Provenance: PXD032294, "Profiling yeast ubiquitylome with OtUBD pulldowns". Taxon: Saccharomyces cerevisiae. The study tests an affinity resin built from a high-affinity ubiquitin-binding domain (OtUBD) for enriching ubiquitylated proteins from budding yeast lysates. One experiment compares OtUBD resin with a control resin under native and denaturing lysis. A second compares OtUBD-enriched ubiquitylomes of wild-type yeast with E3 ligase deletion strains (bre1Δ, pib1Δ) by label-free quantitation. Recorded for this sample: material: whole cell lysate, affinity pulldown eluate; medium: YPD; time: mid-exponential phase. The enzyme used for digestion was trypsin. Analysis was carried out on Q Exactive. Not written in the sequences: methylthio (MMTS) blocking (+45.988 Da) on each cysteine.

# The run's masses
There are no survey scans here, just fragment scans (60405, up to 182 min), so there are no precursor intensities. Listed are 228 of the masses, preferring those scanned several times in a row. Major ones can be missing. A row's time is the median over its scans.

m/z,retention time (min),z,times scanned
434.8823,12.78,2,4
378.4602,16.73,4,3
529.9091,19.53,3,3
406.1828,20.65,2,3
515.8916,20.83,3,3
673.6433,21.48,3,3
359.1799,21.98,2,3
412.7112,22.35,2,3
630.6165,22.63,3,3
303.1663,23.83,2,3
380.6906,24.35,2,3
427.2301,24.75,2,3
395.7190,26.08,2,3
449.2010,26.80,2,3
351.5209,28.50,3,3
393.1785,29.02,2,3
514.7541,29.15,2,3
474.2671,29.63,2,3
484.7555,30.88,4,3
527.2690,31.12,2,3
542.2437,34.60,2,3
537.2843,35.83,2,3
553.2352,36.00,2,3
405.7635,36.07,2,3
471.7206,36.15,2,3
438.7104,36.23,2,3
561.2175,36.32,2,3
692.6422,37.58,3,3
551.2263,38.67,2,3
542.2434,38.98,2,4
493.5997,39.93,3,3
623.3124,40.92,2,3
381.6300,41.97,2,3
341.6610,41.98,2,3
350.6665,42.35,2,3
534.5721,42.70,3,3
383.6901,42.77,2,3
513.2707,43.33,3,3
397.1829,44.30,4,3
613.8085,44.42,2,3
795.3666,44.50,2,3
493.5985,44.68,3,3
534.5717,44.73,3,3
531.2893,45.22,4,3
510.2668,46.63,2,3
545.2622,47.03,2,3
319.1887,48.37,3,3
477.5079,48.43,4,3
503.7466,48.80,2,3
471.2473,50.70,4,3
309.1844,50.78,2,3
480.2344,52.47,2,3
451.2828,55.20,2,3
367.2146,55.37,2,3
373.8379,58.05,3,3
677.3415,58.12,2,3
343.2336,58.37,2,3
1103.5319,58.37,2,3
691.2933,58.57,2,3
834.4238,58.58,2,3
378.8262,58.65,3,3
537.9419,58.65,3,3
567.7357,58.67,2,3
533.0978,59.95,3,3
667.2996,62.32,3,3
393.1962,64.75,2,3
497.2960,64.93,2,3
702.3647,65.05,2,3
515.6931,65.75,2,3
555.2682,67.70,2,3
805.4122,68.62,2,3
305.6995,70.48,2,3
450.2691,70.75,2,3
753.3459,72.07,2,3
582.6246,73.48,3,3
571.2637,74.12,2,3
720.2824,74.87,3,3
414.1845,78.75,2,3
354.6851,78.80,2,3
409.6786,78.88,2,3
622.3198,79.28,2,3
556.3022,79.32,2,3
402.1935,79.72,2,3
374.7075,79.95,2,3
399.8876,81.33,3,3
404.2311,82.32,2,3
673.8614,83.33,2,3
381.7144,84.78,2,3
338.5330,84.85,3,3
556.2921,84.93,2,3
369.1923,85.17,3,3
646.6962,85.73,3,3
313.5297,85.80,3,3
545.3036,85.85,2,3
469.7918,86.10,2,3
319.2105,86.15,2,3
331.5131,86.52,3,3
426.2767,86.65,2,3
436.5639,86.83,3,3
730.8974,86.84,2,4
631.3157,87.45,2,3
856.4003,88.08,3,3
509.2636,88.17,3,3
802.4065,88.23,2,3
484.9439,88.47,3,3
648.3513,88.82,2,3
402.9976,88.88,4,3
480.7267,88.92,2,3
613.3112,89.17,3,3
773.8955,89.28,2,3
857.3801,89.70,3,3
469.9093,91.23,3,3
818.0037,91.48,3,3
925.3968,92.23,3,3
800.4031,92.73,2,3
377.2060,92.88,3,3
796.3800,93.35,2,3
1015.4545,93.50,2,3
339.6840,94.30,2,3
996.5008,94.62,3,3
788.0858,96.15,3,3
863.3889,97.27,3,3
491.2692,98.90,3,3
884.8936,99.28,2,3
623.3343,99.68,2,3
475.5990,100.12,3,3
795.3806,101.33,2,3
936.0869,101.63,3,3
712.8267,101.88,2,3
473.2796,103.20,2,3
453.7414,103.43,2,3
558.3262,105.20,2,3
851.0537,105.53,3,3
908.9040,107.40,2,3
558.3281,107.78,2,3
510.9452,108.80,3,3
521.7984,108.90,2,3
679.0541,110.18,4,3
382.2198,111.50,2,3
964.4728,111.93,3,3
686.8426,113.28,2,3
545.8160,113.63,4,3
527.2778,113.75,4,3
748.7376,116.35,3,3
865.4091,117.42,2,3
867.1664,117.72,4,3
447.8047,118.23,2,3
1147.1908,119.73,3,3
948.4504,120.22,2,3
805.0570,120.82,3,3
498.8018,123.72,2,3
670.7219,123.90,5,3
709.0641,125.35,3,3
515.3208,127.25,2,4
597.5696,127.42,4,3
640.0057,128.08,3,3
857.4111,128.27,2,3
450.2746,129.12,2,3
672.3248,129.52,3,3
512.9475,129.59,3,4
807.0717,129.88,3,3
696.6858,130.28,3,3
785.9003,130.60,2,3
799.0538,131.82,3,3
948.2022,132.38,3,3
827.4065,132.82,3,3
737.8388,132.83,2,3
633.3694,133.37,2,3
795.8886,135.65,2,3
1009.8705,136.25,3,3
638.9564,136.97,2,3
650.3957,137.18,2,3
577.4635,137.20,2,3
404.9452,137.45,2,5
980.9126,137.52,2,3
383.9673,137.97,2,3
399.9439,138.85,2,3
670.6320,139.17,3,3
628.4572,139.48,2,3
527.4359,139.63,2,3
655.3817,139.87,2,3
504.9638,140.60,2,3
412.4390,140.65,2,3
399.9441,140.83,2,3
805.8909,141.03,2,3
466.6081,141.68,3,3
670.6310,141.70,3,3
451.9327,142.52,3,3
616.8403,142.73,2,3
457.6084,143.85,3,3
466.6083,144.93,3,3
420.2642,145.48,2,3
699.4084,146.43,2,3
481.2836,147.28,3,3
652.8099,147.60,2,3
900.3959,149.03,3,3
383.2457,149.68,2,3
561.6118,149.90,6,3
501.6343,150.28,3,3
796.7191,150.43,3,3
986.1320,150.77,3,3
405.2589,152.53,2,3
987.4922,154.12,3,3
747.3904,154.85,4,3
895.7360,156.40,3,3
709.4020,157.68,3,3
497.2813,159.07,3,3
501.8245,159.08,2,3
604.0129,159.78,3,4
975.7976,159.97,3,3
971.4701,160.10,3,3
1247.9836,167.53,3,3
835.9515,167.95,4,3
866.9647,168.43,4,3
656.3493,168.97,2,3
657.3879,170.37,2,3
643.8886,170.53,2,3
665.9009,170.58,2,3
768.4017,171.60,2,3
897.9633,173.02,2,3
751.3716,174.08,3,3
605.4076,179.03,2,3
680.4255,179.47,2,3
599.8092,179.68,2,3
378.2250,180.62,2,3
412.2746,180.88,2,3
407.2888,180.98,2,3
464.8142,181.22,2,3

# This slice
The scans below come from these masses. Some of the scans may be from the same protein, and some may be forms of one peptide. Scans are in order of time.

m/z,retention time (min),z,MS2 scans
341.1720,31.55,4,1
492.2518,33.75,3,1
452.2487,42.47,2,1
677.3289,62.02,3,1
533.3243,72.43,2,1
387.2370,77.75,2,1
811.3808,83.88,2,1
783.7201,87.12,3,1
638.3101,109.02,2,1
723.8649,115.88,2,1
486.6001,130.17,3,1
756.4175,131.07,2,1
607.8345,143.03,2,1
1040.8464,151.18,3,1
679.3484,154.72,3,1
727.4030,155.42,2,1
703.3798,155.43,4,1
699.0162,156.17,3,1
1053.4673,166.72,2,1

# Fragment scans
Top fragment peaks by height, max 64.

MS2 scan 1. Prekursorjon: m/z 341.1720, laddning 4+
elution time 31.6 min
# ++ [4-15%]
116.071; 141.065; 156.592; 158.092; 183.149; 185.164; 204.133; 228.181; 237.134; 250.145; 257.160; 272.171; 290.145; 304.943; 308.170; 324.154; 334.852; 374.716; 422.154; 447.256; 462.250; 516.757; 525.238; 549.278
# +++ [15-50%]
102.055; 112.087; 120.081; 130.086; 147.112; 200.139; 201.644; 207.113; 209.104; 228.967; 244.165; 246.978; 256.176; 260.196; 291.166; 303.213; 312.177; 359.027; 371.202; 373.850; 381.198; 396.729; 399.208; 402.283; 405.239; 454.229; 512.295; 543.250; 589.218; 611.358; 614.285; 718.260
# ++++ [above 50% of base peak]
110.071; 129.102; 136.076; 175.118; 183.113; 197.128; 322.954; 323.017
Matches: {"ELSDRDDEVKR": "almost certain"}
Annotated peaks: y1 175.118, y2 303.213, y3++ 201.644, y9+++ 373.850, a1 102.055, y3 402.283, imm(R-NH3) 112.087, y4-H2O++ 257.160, y1-NH3 158.092, y8++ 516.757

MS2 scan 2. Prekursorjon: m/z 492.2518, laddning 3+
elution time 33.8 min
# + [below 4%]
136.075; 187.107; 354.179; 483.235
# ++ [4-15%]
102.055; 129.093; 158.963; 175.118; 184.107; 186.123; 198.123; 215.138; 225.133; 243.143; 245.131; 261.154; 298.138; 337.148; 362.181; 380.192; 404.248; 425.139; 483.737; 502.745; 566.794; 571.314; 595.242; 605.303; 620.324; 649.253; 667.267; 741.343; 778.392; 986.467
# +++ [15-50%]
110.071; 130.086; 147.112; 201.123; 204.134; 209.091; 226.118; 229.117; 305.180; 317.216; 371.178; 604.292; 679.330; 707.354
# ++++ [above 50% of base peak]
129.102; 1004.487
Matches: {"VENKPEASESVTGK": "almost certain"}
Annotated peaks: y1-H2O 129.102, y10 1004.487, a2 201.123, y2 204.134, y3 305.180, y1 147.112, b2 229.117, b6-H2O 679.330, y1-NH3 130.086, y7 707.354, int(NK) 243.143, imm(E) 102.055, y6 620.324, y10++ 502.745, y2-H2O 186.123, y8 778.392, y10-H2O 986.467, y4 404.248, y11++ 566.794, int(PEA) 298.138, y7++ 354.179, y2-NH3 187.107

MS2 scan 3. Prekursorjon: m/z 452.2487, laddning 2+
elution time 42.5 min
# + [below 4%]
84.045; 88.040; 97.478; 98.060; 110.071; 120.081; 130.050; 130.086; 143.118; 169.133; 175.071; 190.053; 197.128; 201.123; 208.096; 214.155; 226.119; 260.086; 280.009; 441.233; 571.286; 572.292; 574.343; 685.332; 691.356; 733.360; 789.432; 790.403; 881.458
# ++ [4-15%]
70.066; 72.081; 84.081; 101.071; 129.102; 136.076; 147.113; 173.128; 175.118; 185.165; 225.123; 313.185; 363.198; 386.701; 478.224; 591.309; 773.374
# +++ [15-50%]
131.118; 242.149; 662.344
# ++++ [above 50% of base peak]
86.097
Matches: {"LQAIDSTR": "almost certain"}
Annotated peaks: imm(L/I) 86.097, y6 662.344, b2 242.149, y3 363.198, y5 591.309, y4 478.224, b2-NH3 225.123, y7-NH3 773.374, b3 313.185, y1 175.118, imm(Q) 101.071, y7-H2O++ 386.701, y7 790.403, imm(Q-NH3) 84.045, imm(D) 88.040, a2 214.155

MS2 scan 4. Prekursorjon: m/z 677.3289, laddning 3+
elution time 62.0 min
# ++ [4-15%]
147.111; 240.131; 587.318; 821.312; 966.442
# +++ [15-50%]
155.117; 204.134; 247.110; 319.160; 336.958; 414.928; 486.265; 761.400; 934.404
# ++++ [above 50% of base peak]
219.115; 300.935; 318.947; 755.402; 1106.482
Matches: {"FSQHSSM(+15.99)LINNPATPNQK": "highly likely"}
Annotated peaks: y7 755.402, y4 486.265, b8 934.404, b7 821.312, y5 587.318, y1 147.111

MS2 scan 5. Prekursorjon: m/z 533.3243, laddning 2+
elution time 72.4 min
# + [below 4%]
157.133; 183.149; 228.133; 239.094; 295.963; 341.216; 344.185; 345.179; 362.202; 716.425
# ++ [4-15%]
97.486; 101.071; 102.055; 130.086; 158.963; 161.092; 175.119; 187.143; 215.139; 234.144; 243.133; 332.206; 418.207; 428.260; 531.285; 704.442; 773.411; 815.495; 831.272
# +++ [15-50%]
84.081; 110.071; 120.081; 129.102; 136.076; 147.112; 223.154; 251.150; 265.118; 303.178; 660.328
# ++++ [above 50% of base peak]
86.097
Matches: {"HLVQLLQSK": "almost certain"}
Annotated peaks: imm(L/I) 86.097, imm(H) 110.071, y1-H2O 129.102, b2 251.150, a2 223.154, imm(K-NH3) 84.081, y1 147.112, y7 815.495, y1-NH3 130.086, y2 234.144, imm(Q) 101.071, b6 704.442, b3-H2O 332.206, int(VQ) 228.133, y6 716.425, y3-NH3 345.179, y3 362.202, int(LVQ) 341.216

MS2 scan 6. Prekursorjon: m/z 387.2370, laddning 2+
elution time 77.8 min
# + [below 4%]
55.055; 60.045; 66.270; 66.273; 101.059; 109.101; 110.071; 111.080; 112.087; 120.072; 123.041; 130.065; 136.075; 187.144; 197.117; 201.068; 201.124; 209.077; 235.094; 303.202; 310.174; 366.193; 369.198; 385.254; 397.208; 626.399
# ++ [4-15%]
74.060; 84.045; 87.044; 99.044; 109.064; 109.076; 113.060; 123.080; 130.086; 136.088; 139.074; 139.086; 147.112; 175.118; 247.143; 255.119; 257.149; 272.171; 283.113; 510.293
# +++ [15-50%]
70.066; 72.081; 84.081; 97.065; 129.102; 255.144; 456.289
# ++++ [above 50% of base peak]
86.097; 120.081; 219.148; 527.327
Matches: {"FVAALPR": "almost certain"}
Annotated peaks: y5 527.327, imm(F) 120.081, imm(L/I) 86.097, a2 219.148, imm(V) 72.081, y2-NH3 255.144, y4 456.289, imm(P) 70.066, y1 175.118, b2 247.143, y2 272.171, y6 626.399, imm(R-NH3) 112.087, y3 385.254

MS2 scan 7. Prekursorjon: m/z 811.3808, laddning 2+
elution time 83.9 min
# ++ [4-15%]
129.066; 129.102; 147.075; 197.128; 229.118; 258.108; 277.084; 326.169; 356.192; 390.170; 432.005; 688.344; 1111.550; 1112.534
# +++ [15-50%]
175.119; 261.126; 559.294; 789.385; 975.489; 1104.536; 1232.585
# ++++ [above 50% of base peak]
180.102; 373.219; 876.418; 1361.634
Matches: {"IM(+15.99)EQEVSTEWPTR": "almost certain"}
Annotated peaks: y7 876.418, y11 1361.634, y3 373.219, b2 261.126, y9 1104.536, y8 975.489, y10 1232.585, y6 789.385, y4 559.294, y1 175.119, b3 390.170, int(EQ) 258.108, b3-CH4SO 326.169, y3-NH3 356.192, y5 688.344, b2-CH4SO 197.128, int(EV) 229.118, int(M(+15.99)E) 277.084

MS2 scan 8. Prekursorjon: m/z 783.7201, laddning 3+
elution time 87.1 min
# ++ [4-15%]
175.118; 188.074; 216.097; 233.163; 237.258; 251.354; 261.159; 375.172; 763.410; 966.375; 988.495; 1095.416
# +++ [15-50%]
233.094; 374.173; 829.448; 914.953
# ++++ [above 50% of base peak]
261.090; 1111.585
Matches: {"MEIFSSETNAKPGQPTTNIQR": "highly likely"}
Annotated peaks: b2 261.090, y10 1111.585, a2 233.094, y7 829.448, b3 374.173, y17++ 914.953, int(TN) 216.097, y14++ 763.410, y18++ 988.495, y1 175.118, int(IF) 261.159, int(IF-CO) 233.163

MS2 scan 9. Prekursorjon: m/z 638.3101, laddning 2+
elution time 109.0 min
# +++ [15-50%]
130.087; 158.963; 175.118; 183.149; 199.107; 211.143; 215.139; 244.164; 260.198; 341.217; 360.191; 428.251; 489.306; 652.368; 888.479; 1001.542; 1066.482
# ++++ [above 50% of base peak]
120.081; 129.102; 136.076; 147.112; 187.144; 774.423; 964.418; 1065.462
Matches: {"LPTCYYQTLK": "almost certain"}
Annotated peaks: y8 1065.462, y1 147.112, int(TL-CO) 187.144, imm(Y) 136.076, y7 964.418, y1-H2O 129.102, int(TL) 215.139, int(PT) 199.107, y5 652.368, y4 489.306, a2 183.149, y2 260.198, b2 211.143, y1-NH3 130.087

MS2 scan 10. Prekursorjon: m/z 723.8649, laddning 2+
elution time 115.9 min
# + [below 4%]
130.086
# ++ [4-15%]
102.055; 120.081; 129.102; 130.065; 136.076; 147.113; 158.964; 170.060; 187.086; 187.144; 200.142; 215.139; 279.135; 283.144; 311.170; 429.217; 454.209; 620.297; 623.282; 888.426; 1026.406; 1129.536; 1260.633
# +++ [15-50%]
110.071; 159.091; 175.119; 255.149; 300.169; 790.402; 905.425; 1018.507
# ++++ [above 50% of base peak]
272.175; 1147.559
Matches: {"WIEIDGINTTER": "almost certain"}
Annotated peaks: a2 272.175, y10 1147.559, y7 790.402, y8 905.425, imm(W) 159.091, y9 1018.507, b2 300.169, y1 175.119, y10-H2O 1129.536, y5 620.297, y11 1260.633, b3 429.217, imm(E) 102.055

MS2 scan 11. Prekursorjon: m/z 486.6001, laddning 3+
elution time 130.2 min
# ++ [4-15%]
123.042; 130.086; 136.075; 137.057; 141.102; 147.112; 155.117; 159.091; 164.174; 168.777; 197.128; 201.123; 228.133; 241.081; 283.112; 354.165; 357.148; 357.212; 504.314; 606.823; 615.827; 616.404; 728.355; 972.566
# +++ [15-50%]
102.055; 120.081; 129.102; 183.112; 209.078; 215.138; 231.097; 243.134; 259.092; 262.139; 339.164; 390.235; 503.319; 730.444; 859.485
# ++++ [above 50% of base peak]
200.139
Matches: {"NIEELENLLKDK": "almost certain"}
Annotated peaks: a2 200.139, y1-H2O 129.102, y3 390.235, y6 730.444, y4 503.319, b3-H2O 339.164, y2 262.139, imm(E) 102.055, int(EE-CO) 231.097, y7 859.485, int(IE-CO) 215.138, int(IE) 243.134, int(EE) 259.092, y1 147.112, b2 228.133, y8 972.566, y5 616.404, y10-H2O++ 606.823, b6 728.355, y10++ 615.827, int(EE-H2O) 241.081, y6-NH3++ 357.212, y1-NH3 130.086

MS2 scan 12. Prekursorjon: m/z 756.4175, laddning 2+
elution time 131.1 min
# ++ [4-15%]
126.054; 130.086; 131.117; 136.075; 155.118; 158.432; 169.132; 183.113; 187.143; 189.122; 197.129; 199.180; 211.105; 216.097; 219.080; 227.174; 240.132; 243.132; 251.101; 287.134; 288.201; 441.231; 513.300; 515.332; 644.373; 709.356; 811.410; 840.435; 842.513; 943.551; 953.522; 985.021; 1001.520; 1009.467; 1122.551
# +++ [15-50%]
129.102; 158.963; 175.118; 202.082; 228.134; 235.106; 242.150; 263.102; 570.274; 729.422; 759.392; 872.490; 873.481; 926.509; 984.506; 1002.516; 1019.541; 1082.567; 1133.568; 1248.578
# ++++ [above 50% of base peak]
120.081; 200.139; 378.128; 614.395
Matches: no confident match

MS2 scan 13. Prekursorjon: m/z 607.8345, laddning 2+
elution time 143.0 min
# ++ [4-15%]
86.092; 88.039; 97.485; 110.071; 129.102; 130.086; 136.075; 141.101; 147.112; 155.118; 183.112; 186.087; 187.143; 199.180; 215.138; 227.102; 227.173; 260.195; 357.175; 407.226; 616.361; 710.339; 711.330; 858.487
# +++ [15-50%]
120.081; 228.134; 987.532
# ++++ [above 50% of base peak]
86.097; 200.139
Compared with scan 11, this peptide measures about 243.12 Da lighter. Recurring here: scan 11's b2 and y1. Moved by the same mass: scan 11's y4 to 260.195 (y2 here), y7 to 616.361 (y5 here).
Matches: {"NIEELENLLK": "almost certain"}
Annotated peaks: a2 200.139, imm(L/I) 86.097, y8 987.532, b2 228.134, y7 858.487, y1 147.112, y1-H2O 129.102, int(LL) 227.173, int(LL-CO) 199.180, y5 616.361, b3 357.175, b6-H2O 710.339, y1-NH3 130.086, y2 260.195

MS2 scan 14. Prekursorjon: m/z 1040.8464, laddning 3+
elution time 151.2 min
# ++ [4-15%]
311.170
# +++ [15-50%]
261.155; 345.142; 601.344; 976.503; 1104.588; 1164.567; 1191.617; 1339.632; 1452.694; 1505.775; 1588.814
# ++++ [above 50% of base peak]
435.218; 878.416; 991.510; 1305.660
Matches: {"RPFSIGGFNTSSSNYSLNSILSQEVSSNK": "highly likely"}
Annotated peaks: y8 878.416, y9 991.510, y4 435.218, y12 1305.660, y11 1191.617, b5 601.344, y2 261.155, b14 1452.694, b9 976.503, y14 1505.775, b11 1164.567, y10 1104.588, int(SQE) 345.142

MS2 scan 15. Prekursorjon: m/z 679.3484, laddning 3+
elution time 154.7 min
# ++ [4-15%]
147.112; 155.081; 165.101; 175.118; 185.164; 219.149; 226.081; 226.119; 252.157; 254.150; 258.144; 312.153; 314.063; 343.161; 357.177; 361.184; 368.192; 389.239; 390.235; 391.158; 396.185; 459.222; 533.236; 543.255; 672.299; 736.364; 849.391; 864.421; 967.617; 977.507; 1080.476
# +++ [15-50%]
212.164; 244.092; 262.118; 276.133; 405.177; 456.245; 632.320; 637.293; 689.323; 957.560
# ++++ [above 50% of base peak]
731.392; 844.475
Matches: {"FQEQGVFNEILVNEIEK": "almost certain"}
Annotated peaks: y7 844.475, y6 731.392, y5 632.320, int(NE) 244.092, b6 689.323, y8 957.560, b2 276.133, int(FN) 262.118, int(LVNE) 456.245, b3 405.177, int(FNE) 391.158, int(NEI) 357.177, b6-NH3 672.299, int(VFN) 361.184, int(VNE) 343.161, y1 147.112, y3 389.239, y2-H2O 258.144, int(NE-H2O) 226.081, b4 533.236

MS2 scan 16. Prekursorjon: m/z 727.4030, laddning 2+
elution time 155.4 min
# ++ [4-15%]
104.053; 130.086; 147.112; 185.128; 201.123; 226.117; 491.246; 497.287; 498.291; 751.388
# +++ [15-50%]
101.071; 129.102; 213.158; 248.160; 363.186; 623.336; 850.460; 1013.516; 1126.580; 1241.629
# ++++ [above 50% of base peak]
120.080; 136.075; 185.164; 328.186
Matches: {"VLDLYVQFLDTK": "almost certain"}
Annotated peaks: a2 185.164, b3 328.186, imm(F) 120.080, imm(Y) 136.075, b2 213.158, y8 1013.516, y1-H2O 129.102, y10 1241.629, y7 850.460, y2 248.160, y3 363.186, y5 623.336, imm(Q) 101.071, y1-NH3 130.086, y1 147.112, int(DLYV) 491.246, y6 751.388

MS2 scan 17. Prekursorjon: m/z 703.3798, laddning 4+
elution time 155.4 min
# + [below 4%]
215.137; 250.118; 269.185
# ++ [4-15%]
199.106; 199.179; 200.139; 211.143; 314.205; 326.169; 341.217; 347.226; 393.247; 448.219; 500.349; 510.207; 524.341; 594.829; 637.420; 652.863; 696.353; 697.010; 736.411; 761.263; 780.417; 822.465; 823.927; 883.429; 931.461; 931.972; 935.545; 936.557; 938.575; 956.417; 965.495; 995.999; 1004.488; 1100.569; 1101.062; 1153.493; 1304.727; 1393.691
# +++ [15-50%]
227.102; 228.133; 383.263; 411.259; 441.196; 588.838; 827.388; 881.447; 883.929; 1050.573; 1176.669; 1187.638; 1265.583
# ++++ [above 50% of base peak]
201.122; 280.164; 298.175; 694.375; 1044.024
Matches: {"SILPSILPEVDSMQLHDLKPSYSLK": "almost certain"}
Annotated peaks: b2 201.122, int(LPS) 298.175, y18++ 1044.024, int(LPS-H2O) 280.164, y6 694.375, b4 411.259, int(PE) 227.102, a4 383.263, y10 1187.638, int(PEVD) 441.196, y15++ 881.447, y9 1050.573, y18+++ 696.353, y19++ isotope 1101.062, y14++ 823.927, y7 822.465, y8 935.545, int(PE-CO) 199.106, y13++ 780.417, y19++ 1100.569, b4-H2O 393.247, int(PEV) 326.169, y3 347.226, b3 314.205, int(LP) 211.143

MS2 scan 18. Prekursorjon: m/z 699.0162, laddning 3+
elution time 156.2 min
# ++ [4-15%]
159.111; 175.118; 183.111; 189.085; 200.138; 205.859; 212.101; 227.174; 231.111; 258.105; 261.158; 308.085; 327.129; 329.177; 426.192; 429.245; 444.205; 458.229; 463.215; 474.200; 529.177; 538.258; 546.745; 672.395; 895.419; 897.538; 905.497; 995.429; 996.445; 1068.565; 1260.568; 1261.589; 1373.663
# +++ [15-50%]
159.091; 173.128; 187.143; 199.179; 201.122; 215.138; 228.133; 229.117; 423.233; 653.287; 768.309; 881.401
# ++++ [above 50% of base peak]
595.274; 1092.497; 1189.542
Matches: {"STSSVFILAPPNLDDDFTR": "almost certain"}
Annotated peaks: y10++ 595.274, y9 1092.497, y10 1189.542, y6 768.309, int(IL-CO) 199.179, int(LD-CO) 201.122, y5 653.287, int(NL) 228.133, y3 423.233, y7 881.401, int(LD) 229.117, y4 538.258, b2 189.085, y1 175.118, y8 995.429, y9++ 546.745, int(IL) 227.174, b5-H2O 444.205, y12 1373.663, y11 1260.568, int(NL-CO) 200.138, int(FI) 261.158, int(PN) 212.101, b3-H2O 258.105

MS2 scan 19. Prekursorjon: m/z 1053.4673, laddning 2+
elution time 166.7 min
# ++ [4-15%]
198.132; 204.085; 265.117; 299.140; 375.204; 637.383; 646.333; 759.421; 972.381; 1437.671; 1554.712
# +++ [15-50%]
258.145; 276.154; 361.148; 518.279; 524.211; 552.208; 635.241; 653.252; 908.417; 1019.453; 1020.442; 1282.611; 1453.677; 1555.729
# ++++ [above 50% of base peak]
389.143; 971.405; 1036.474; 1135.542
Matches: {"(-17.03)-QNYYTGNFVQCLQEIEK": "almost certain"}
Annotated peaks: b3 389.143, y8 1036.474, y9 1135.542, y7 908.417, y8-NH3 1019.453, b5 653.252, b4 552.208, a3 361.148, y10 1282.611, y12 1453.677, y2-H2O 258.145, b5-H2O 635.241, a4 524.211, y4 518.279, y2 276.154, int(YT) 265.117, y5 646.333, y13 1554.712, y6 759.421, int(FVQ) 375.204

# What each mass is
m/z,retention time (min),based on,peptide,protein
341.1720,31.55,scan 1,ELSDRDDEVKR,SEC2
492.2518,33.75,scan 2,VENKPEASESVTGK,SAD1
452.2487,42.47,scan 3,LQAIDSTR,BEM2
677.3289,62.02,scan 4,FSQHSSM(+15.99)LINNPATPNQK,BEM2
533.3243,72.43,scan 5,HLVQLLQSK,KTI12
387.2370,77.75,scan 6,FVAALPR,SEC2
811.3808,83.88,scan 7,IM(+15.99)EQEVSTEWPTR,BEM2
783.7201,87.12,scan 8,MEIFSSETNAKPGQPTTNIQR,SEC2
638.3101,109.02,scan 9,LPTCYYQTLK,BEM2
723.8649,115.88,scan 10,WIEIDGINTTER,SAD1
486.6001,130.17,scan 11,NIEELENLLKDK,SEC28
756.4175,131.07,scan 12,unknown,-
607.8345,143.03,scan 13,NIEELENLLK,SEC28
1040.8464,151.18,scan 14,RPFSIGGFNTSSSNYSLNSILSQEVSSNK,BEM2
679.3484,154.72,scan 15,FQEQGVFNEILVNEIEK,BEM2
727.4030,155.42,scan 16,VLDLYVQFLDTK,SEC28
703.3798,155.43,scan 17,SILPSILPEVDSMQLHDLKPSYSLK,BEM2
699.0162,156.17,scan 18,STSSVFILAPPNLDDDFTR,BEM2
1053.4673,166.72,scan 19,(-17.03)-QNYYTGNFVQCLQEIEK,SEC28

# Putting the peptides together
- Scans 1, 6 and 8: 3 peptides of Rab guanine nucleotide exchange factor SEC2 (SEC2, P17065). These scans cover residues 65-75, 229-235 and 457-477 of its 759 residues.
- Scans 2 and 10: 2 peptides of Pre-mRNA-splicing factor SAD1 (SAD1, P43589). These scans cover residues 267-280 and 418-429 of its 448 residues.
- Scans 3, 4, 7, 9, 14, 15, 17 and 18: 8 peptides of GTPase-activating protein BEM2/IPL2 (BEM2, P39960). These scans cover residues 743-761, 805-812, 1025-1042, 1270-1282, 1717-1733, 1840-1893 and 2093-2102 of its 2167 residues.
- Scans 11, 13, 16 and 19: 4 peptides of Coatomer subunit epsilon (SEC28, P40509). These scans cover residues 8-24 and 59-82 of its 296 residues.